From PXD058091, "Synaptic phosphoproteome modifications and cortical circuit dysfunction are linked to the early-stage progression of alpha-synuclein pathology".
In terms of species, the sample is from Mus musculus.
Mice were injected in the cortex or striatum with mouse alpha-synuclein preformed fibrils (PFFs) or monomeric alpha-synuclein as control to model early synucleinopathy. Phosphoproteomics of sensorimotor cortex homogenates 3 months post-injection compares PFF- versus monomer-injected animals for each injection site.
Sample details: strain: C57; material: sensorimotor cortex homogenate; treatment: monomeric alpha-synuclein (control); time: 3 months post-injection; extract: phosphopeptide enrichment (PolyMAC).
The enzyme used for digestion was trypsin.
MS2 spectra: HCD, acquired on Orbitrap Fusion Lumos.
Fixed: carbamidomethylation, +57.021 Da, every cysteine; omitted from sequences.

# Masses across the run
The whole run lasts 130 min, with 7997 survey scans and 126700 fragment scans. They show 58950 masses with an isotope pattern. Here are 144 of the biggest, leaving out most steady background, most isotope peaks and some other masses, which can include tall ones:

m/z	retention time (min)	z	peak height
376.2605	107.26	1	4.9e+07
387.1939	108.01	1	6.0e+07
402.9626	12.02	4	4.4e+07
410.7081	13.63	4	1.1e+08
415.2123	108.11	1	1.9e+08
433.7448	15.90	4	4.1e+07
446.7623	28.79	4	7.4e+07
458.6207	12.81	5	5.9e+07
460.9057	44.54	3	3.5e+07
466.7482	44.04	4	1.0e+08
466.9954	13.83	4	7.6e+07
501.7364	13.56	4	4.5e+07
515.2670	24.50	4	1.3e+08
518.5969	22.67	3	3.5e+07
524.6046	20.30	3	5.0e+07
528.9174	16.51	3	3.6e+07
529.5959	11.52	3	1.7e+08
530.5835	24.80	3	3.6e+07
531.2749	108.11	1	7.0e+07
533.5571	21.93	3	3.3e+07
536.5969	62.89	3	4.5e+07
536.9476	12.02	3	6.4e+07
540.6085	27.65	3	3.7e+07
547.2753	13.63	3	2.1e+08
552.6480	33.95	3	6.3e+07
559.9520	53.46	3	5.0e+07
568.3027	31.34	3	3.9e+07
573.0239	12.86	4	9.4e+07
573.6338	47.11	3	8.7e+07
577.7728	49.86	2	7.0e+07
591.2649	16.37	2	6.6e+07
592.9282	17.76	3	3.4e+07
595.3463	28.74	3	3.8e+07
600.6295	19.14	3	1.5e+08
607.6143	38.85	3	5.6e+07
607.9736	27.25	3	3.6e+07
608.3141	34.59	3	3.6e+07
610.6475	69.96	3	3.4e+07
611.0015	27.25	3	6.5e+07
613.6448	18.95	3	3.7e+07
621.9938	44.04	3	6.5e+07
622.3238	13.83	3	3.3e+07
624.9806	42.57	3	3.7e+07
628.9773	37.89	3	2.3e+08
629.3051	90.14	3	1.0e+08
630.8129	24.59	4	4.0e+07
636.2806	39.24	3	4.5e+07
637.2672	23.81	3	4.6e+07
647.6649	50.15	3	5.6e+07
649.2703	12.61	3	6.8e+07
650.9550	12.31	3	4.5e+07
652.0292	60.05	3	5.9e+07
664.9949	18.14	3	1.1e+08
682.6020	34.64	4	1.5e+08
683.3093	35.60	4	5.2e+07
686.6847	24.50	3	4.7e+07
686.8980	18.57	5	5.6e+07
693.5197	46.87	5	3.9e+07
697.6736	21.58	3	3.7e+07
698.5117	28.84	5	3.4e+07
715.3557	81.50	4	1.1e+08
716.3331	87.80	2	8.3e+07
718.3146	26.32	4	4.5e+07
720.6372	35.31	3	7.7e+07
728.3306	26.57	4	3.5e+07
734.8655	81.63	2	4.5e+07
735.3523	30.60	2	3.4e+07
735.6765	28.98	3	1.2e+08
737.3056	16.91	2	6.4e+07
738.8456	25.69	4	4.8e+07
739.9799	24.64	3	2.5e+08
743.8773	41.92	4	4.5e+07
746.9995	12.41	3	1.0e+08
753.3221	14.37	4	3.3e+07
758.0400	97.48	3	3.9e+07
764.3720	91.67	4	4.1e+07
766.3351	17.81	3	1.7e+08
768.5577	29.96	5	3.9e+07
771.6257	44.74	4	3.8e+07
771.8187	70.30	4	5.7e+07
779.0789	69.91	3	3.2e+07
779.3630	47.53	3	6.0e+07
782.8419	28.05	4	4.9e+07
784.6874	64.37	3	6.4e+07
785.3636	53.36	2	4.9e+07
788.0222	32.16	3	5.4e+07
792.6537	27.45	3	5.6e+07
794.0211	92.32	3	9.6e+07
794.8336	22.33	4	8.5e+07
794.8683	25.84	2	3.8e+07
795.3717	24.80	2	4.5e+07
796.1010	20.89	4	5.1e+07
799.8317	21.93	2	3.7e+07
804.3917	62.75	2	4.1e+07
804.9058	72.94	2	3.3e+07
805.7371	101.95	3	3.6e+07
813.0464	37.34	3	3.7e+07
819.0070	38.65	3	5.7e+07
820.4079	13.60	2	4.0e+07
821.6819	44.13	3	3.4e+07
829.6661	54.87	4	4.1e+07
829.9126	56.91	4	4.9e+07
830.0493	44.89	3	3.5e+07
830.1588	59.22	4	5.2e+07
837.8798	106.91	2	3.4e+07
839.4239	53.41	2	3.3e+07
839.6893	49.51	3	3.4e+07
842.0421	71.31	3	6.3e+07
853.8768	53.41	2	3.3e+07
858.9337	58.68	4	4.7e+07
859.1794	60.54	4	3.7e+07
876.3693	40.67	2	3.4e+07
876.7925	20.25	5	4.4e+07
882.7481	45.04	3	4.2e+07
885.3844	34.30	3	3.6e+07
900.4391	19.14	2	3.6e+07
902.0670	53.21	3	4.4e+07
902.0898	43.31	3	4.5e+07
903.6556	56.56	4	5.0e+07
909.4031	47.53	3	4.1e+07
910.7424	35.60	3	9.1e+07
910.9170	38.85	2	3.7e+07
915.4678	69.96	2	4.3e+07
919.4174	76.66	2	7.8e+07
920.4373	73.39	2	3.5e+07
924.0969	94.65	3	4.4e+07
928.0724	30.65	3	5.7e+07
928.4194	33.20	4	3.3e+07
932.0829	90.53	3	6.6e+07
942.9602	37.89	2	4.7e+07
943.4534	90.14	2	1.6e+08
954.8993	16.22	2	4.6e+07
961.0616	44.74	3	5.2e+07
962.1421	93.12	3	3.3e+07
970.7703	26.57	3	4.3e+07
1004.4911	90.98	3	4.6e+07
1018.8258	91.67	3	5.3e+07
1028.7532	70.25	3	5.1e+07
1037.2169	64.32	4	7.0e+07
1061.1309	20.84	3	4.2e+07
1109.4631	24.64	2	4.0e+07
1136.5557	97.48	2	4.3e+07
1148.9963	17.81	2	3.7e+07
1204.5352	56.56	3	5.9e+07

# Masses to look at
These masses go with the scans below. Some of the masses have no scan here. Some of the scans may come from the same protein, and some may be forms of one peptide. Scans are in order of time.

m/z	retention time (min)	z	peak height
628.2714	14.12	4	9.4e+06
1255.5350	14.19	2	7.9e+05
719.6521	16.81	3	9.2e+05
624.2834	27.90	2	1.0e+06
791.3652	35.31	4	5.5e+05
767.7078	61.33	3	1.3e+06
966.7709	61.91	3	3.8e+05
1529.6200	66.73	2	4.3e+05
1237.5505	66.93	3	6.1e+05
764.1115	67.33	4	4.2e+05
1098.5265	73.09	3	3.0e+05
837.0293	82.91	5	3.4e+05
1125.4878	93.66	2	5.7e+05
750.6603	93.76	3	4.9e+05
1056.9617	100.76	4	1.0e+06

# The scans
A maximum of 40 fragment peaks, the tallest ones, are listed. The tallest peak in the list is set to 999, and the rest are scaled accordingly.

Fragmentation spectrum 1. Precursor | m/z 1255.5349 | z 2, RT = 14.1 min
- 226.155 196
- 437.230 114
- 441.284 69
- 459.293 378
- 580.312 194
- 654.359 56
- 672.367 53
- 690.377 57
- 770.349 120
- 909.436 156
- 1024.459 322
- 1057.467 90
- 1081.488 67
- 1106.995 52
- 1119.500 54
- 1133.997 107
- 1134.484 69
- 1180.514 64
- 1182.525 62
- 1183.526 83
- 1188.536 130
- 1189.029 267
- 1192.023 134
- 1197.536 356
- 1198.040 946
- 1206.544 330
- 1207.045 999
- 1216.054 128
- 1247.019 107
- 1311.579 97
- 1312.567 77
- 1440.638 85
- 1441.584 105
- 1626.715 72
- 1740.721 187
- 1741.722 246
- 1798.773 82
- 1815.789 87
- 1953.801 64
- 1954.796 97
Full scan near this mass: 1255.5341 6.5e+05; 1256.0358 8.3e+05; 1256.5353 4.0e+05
What it could be: {"WLHSGRGDDASEEGQN[Deamidated]GS[Phospho]SPKSK": 0.90}
Protein: Alpha-adducin (Add1, Q9QYC0)
Interpreted peaks: 459.293 -> y4, 770.349 -> y7, 437.230 -> b3, 909.436 -> b8, 1024.459 -> b9, 1182.525 -> b11, 1311.579 -> b12, 1740.721 -> b16, 441.284 -> y4-H2O, 672.367 -> y7-H3PO4, 1953.801 -> b19-H3PO4, 1206.544 -> precursor-H3PO4 2+, 1247.019 -> precursor-NH3 2+, 1183.526 -> b11 isotope, 1741.722 -> b16 isotope, 1954.796 -> b19-H3PO4 isotope

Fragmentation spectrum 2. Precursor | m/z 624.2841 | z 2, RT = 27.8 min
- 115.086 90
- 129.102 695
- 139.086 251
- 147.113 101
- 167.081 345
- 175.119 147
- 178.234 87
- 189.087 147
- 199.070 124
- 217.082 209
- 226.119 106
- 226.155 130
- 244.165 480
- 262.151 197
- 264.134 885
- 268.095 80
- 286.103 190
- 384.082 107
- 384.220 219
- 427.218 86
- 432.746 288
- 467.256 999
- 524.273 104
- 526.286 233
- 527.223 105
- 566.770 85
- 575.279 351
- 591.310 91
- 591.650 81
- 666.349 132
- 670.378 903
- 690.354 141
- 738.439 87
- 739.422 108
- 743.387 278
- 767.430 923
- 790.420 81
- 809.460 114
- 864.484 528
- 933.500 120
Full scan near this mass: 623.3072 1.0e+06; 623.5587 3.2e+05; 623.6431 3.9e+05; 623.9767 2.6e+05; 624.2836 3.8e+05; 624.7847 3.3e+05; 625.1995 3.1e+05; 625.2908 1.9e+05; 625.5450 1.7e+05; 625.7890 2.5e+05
What it could be: {"SES[Phospho]PPPLSEPK": 0.99}
Protein: Bromodomain-containing protein 3 (Brd3, Q8K2F0)
Interpreted peaks: 147.113 -> y1, 244.165 -> y2, 670.378 -> y6, 767.430 -> y7, 384.220 -> y7 2+, 864.484 -> y8, 432.746 -> y8 2+, 217.082 -> b2, 384.082 -> b3, 129.102 -> y1-H2O, 226.155 -> y2-H2O, 933.500 -> y9-H3PO4, 467.256 -> y9-H3PO4 2+, 199.070 -> b2-H2O, 286.103 -> b3-H3PO4, 189.087 -> a2, 427.218 -> int. PLSE, 524.273 -> int. PPLSE

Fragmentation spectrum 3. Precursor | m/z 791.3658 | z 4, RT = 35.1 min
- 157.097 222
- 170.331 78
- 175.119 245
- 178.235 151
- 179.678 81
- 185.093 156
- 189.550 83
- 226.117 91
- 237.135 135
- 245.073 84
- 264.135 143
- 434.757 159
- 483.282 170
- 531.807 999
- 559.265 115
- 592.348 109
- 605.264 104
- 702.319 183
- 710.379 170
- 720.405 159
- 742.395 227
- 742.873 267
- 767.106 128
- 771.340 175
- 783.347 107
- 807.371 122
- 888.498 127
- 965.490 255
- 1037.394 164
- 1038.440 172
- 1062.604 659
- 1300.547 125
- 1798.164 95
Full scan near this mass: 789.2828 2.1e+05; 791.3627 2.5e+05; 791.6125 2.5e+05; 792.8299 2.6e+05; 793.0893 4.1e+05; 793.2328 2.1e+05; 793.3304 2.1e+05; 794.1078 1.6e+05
What it could be: {"SPPGHGAADSCPPS[Phospho]PPSAHPDPPPPTELRR at M+1": 0.60, "SPPGHGAADSCPPSPPS[Phospho]AHPDPPPPTELRR at M+1": 0.20, "SPPGHGAADS[Phospho]CPPSPPSAHPDPPPPTELRR at M+1": 0.05, "anything else": 0.15}
Positional isomers that this scan does not fully resolve.
Protein: Isoform 8 of Band 4.1-like protein 3 (Epb41l3, Q9WV92-8)
Interpreted peaks, assuming the first: 175.119 -> y1, 434.757 -> y7 2+, 483.282 -> y8 2+, 1062.604 -> y9, 531.807 -> y9 2+, 185.093 -> b2, 965.490 -> y18-H3PO4 2+, 264.135 -> b3-H2O, 1300.547 -> b14-H3PO4, 157.097 -> a2, 605.264 -> int. PSAHPD

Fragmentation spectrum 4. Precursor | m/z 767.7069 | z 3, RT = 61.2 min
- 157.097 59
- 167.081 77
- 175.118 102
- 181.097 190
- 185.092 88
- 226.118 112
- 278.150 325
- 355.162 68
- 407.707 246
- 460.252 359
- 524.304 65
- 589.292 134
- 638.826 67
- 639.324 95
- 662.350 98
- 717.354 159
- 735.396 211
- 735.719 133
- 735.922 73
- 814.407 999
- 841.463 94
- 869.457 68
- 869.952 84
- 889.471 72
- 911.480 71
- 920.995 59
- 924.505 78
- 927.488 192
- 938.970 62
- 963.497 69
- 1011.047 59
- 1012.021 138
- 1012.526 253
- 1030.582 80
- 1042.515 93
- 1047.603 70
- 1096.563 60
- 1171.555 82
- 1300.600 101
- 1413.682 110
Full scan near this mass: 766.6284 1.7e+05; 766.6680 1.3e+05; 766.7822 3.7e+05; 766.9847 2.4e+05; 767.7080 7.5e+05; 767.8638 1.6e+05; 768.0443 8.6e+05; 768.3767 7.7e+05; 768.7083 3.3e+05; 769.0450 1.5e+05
What it could be: {"T[Phospho]PPSTPVKLEEDLPQEPTSR": 0.99}
Protein: Alpha-adducin (Add1, Q9QYC0)
Interpreted peaks: 175.118 -> y1, 460.252 -> y4, 589.292 -> y5, 717.354 -> y6, 814.407 -> y7, 407.707 -> y7 2+, 927.488 -> y8, 1042.515 -> y9, 1171.555 -> y10, 1300.600 -> y11, 1413.682 -> y12, 869.457 -> y15 2+, 963.497 -> y17 2+, 1012.021 -> y18 2+, 181.097 -> b2-H3PO4, 278.150 -> b3-H3PO4, 662.350 -> b7-H3PO4, 638.826 -> b12-H3PO4 2+, 157.097 -> int. PS-CO, 167.081 -> int. PS-H2O, 185.092 -> int. PS, 226.118 -> int. PQ, 355.162 -> int. PQE, 639.324 -> b12-H3PO4 2+ isotope, 869.952 -> y15 2+ isotope, 1012.526 -> y18 2+ isotope

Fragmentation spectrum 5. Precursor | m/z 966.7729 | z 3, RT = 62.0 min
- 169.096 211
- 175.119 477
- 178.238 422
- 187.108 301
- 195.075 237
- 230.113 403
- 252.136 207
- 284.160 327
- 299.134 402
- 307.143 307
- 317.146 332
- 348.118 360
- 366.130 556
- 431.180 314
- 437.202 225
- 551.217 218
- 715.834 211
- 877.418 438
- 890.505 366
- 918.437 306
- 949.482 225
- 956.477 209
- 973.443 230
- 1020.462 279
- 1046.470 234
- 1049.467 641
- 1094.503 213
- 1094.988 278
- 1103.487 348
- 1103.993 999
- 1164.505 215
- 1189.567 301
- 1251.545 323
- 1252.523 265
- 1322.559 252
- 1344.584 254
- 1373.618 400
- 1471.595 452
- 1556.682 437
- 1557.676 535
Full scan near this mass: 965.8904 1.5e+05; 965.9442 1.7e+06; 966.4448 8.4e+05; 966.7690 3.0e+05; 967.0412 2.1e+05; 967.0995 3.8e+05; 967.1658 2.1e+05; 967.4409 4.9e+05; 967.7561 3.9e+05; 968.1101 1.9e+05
What it could be: {"YSDVEVPASVTGHSFASDGDSGTCSPLR": 0.90}
Protein: Alpha-adducin (Add1, Q9QYC0)
Interpreted peaks: 175.119 -> y1, 877.418 -> y8, 1049.467 -> y10, 1164.505 -> y11, 1251.545 -> y12, 1322.559 -> y13, 1556.682 -> y15, 1103.487 -> y22 2+, 366.130 -> b3, 1046.470 -> y21-NH3 2+, 1094.503 -> y22-H2O 2+, 1094.988 -> y22-NH3 2+, 348.118 -> b3-H2O, 431.180 -> int. SDVE, 1557.676 -> y15 isotope

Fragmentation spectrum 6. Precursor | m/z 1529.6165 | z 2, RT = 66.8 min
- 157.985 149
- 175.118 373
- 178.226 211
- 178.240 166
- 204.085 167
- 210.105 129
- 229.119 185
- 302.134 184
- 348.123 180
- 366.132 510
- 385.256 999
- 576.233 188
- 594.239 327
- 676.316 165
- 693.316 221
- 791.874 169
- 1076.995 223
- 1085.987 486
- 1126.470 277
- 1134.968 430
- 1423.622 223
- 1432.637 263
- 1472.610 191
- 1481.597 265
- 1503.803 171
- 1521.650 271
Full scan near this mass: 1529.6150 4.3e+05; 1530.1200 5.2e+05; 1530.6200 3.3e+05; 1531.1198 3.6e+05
What it could be: {"YSDVEVPASVTGHSFAS[Phospho]DGDSGTCS[Phospho]PLR": 0.15, "YSDVEVPASVTGHSFASDGDS[Phospho]GTCS[Phospho]PLR": 0.10, "YSDVEVPASVTGHS[Phospho]FASDGDSGTCS[Phospho]PLR": 0.05, "anything else": 0.70}
Positional isomers that this scan does not fully resolve.
Protein: Alpha-adducin (Add1, Q9QYC0), if the peptide is right
Interpreted peaks, assuming the first: 175.118 -> y1, 385.256 -> y3, 366.132 -> b3, 594.239 -> b5, 693.316 -> b6, 348.123 -> b3-H2O, 576.233 -> b5-H2O, 302.134 -> int. SDV

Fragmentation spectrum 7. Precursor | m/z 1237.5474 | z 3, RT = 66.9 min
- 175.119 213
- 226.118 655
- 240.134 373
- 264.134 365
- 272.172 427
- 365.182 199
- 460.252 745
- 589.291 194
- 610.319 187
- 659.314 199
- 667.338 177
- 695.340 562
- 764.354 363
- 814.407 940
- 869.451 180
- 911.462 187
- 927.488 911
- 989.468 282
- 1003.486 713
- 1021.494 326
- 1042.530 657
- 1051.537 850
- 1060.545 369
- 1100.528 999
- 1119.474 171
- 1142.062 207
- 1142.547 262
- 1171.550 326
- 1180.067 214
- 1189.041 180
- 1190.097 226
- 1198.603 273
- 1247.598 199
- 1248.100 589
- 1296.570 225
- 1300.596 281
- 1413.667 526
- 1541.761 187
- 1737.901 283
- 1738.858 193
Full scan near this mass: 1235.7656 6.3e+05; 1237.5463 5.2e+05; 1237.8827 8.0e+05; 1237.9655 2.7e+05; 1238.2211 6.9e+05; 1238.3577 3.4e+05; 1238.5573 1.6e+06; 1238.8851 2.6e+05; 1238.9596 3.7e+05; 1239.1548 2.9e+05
Relative to scan 4, this peptide measures about 1409.52 Da heavier. Recurring here: scan 4's y5, y7, y8, y9, y10, y11, y12 and y15 2+.
What it could be: {"EKS[Phospho]PPDQSAVPNT[Phospho]PPST[Phospho]PVKLEEDLPQEPTSR": 0.50, "EKS[Phospho]PPDQSAVPNT[Phospho]PPS[Phospho]TPVKLEEDLPQEPTSR": 0.20, "EKSPPDQS[Phospho]AVPNT[Phospho]PPST[Phospho]PVKLEEDLPQEPTSR": 0.15, "EKSPPDQS[Phospho]AVPNT[Phospho]PPS[Phospho]TPVKLEEDLPQEPTSR": 0.05}
Positional isomers that this scan does not fully resolve.
Protein: Alpha-adducin (Add1, Q9QYC0)
Interpreted peaks, assuming the first: 175.119 -> y1, 460.252 -> y4, 589.291 -> y5, 814.407 -> y7, 927.488 -> y8, 1042.530 -> y9, 1171.550 -> y10, 1300.596 -> y11, 1413.667 -> y12, 1541.761 -> y13, 1737.901 -> y15, 869.451 -> y15 2+, 1003.486 -> y17 2+, 1100.528 -> y19 2+, 1296.570 -> y22 2+, 1119.474 -> b10, 1051.537 -> y19-H3PO4 2+, 1142.062 -> y20-H3PO4 2+, 1247.598 -> y22-H3PO4 2+, 240.134 -> b2-H2O, 764.354 -> b7-H3PO4, 1021.494 -> b10-H3PO4, 226.118 -> int. PQ

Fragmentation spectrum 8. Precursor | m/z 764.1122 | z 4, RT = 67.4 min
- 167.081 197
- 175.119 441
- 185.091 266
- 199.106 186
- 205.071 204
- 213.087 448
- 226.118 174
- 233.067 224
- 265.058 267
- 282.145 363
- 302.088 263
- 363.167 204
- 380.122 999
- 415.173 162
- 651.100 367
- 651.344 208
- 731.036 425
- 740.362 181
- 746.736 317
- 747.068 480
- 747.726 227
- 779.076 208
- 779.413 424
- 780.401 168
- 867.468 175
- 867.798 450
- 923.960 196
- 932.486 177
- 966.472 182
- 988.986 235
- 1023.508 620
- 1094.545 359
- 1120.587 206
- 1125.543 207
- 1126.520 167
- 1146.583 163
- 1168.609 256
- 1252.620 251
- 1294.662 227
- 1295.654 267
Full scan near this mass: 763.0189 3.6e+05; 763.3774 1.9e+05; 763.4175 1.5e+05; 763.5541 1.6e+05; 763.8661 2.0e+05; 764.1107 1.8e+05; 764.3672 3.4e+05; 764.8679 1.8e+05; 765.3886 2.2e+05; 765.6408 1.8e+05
What it could be: {"QVVEYYASQGISPGAPRPSTPAMTPSPS[Phospho]P at M+1": 0.60, "anything else": 0.40}
Protein: Copine-6 (Cpne6, Q9Z140), if the peptide is right
Interpreted peaks: 380.122 -> y3, 1125.543 -> b10, 185.091 -> y2-H3PO4, 265.058 -> y2-H2O, 282.145 -> y3-H3PO4

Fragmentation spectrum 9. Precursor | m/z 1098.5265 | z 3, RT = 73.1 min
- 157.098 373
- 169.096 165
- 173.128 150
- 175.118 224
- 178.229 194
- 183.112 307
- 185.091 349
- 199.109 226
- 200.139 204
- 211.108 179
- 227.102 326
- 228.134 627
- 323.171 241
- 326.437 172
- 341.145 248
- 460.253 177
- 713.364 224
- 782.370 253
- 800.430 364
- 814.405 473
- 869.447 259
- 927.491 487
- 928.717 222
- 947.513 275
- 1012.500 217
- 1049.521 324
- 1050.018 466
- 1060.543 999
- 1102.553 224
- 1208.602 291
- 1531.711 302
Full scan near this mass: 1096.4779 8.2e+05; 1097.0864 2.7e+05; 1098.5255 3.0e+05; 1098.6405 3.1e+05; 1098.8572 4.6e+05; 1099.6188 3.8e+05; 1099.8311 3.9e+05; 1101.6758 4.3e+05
Relative to scan 4, this peptide measures about 992.46 Da heavier. Shared peaks include that scan's y1, y4, y7, y8 and y15 2+.
What it could be: {"SPPDQSAVPNT[Phospho]PPSTPVKLEEDLPQEPTSR": 0.80, "anything else": 0.20}
Protein: Alpha-adducin (Add1, Q9QYC0), if the peptide is right
Interpreted peaks: 175.118 -> y1, 460.253 -> y4, 814.405 -> y7, 927.491 -> y8, 869.447 -> y15 2+, 1060.543 -> y19 2+, 185.091 -> b2, 782.370 -> b8, 157.098 -> a2, 341.145 -> int. PDQ

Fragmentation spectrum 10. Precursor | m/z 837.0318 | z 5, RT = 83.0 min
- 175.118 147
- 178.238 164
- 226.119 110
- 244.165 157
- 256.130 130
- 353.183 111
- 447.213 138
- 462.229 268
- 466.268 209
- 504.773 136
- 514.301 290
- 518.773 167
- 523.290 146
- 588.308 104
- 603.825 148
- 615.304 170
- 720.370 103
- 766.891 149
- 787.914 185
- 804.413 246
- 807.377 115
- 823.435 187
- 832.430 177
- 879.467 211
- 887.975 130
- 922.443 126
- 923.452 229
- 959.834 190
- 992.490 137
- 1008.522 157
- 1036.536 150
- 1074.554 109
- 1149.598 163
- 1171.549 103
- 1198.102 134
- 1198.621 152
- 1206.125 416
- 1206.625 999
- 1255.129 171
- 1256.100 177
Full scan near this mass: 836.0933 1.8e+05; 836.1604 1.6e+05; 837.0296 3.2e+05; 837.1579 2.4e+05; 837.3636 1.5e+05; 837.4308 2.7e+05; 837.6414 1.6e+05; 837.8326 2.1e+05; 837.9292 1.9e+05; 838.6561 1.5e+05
What it could be: {"ATHHPAPGPGLLGPPSAIPGLQNQQLLGERVEEHS[Phospho]PLER at M+1": 0.90}
Protein: Voltage-dependent L-type calcium channel subunit beta-3 (Cacnb3, P54285)
Interpreted peaks: 175.118 -> y1, 514.301 -> y4, 1255.129 -> y21 2+, 447.213 -> b4, 615.304 -> b6, 923.452 -> b10, 462.229 -> b10 2+, 1036.536 -> b11, 518.773 -> b11 2+, 1206.625 -> b13, 603.825 -> b13 2+, 720.370 -> y6-H3PO4, 766.891 -> y13-H3PO4 2+, 807.377 -> y13-NH3 2+, 823.435 -> y14-H3PO4 2+, 1008.522 -> y17-H3PO4 2+, 1206.125 -> y21-H3PO4 2+, 226.119 -> int. APG, 256.130 -> int. PSA, 353.183 -> int. PPSA, 466.268 -> int. PPSAI, 523.290 -> int. PSAIPG

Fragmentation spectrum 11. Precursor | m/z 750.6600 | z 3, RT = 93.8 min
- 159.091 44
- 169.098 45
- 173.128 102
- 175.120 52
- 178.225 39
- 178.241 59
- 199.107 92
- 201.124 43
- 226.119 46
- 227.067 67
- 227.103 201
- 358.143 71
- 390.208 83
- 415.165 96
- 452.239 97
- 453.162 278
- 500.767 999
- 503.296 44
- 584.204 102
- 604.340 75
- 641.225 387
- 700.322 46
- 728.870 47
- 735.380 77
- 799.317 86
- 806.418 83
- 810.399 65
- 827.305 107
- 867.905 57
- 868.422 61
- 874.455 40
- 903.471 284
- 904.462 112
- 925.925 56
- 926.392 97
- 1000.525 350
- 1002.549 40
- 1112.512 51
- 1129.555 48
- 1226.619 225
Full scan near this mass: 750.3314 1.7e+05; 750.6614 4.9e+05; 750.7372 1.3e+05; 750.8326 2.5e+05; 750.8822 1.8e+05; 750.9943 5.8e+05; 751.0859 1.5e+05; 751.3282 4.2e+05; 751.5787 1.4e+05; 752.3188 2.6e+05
What it could be: {"[Acetyl]-S[Phospho]DPEMGWVPEPPAMTLGASR": 0.99}
Protein: Copine-6 (Cpne6, Q9Z140)
Interpreted peaks: 175.120 -> y1, 390.208 -> y4, 503.296 -> y5, 604.340 -> y6, 735.380 -> y7, 806.418 -> y8, 903.471 -> y9, 452.239 -> y9 2+, 1000.525 -> y10, 500.767 -> y10 2+, 1226.619 -> y12, 227.067 -> b2-H3PO4, 453.162 -> b4-H3PO4, 584.204 -> b5-H3PO4, 641.225 -> b6-H3PO4, 827.305 -> b7-H3PO4, 169.098 -> int. PA, 199.107 -> int. PE-CO, 227.103 -> int. PE, 358.143 -> int. PEM, 415.165 -> int. PEMG, 159.091 -> immonium W

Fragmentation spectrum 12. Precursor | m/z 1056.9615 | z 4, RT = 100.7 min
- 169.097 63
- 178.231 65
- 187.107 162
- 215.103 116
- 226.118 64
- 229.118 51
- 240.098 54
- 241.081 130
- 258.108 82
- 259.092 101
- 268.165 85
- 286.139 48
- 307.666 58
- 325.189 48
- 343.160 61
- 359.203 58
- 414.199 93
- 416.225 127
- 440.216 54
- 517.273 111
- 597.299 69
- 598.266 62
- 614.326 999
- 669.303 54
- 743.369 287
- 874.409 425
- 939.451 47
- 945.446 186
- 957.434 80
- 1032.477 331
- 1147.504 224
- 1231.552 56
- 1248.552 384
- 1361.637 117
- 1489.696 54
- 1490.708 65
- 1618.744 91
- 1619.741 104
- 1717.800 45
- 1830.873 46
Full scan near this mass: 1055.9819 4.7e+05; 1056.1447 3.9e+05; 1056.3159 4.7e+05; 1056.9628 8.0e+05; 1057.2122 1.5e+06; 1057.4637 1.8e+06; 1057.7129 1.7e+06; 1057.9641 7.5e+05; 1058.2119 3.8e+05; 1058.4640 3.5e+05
What it could be: {"DVAGASWGNVS[Phospho]GEEEEEEDGPAVLVEQLTDSAMEPTGPSR": 0.80, "DVAGAS[Phospho]WGNVSGEEEEEEDGPAVLVEQLTDSAMEPTGPSR": 0.20}
Positional isomers that this scan does not fully resolve.
Protein: Guanine nucleotide-binding protein-like 1 (Gnl1, P36916)
Interpreted peaks, assuming the first: 359.203 -> y3, 416.225 -> y4, 517.273 -> y5, 614.326 -> y6, 307.666 -> y6 2+, 743.369 -> y7, 874.409 -> y8, 945.446 -> y9, 1032.477 -> y10, 1147.504 -> y11, 1248.552 -> y12, 1361.637 -> y13, 1489.696 -> y14, 1618.744 -> y15, 1717.800 -> y16, 215.103 -> b2, 286.139 -> b3, 343.160 -> b4, 414.199 -> b5, 957.434 -> b10, 597.299 -> y6-NH3, 669.303 -> b7-H2O, 187.107 -> a2, 169.097 -> int. PA, 226.118 -> int. GPA, 229.118 -> int. VE, 240.098 -> int. EQ-H2O, 241.081 -> int. EE-H2O, 258.108 -> int. EQ, 259.092 -> int. EE, 268.165 -> int. PAV, 325.189 -> int. GPAV, 440.216 -> int. PTGPS, 1490.708 -> y14 isotope, 1619.741 -> y15 isotope

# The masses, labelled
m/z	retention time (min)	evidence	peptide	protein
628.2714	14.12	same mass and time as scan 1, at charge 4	WLHSGRGDDASEEGQN[Deamidated]GS[Phospho]SPKSK	Add1
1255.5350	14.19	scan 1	WLHSGRGDDASEEGQN[Deamidated]GS[Phospho]SPKSK	Add1
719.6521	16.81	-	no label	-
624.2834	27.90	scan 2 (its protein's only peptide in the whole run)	SES[Phospho]PPPLSEPK	Brd3 (rests on one peptide)
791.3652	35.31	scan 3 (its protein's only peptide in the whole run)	SPPGHGAADSCPPS[Phospho]PPSAHPDPPPPTELRR at M+1 (site uncertain)	Epb41l3 (rests on one peptide)
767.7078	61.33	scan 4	T[Phospho]PPSTPVKLEEDLPQEPTSR	Add1
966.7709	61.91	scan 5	YSDVEVPASVTGHSFASDGDSGTCSPLR	Add1
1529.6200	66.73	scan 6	YSDVEVPASVTGHSFAS[Phospho]DGDSGTCS[Phospho]PLR (only a guess)	Add1, if the peptide is right
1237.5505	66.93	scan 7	EKS[Phospho]PPDQSAVPNT[Phospho]PPST[Phospho]PVKLEEDLPQEPTSR (site uncertain)	Add1
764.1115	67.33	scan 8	QVVEYYASQGISPGAPRPSTPAMTPSPS[Phospho]P at M+1 (uncertain)	Cpne6, if the peptide is right
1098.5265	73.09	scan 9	SPPDQSAVPNT[Phospho]PPSTPVKLEEDLPQEPTSR (uncertain)	Add1, if the peptide is right
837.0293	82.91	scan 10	ATHHPAPGPGLLGPPSAIPGLQNQQLLGERVEEHS[Phospho]PLER at M+1	Cacnb3
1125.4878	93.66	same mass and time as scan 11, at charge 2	[Acetyl]-S[Phospho]DPEMGWVPEPPAMTLGASR	Cpne6
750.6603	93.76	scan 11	[Acetyl]-S[Phospho]DPEMGWVPEPPAMTLGASR	Cpne6
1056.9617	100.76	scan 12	DVAGASWGNVS[Phospho]GEEEEEEDGPAVLVEQLTDSAMEPTGPSR (site uncertain)	Gnl1

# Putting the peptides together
- Scans 1, 4, 5 and 7: 4 peptides of Alpha-adducin (Add1, Q9QYC0). These scans cover residues 407-434, 447-469 and 598-629 of its 735 residues. Scans 6 and 9 may belong here too.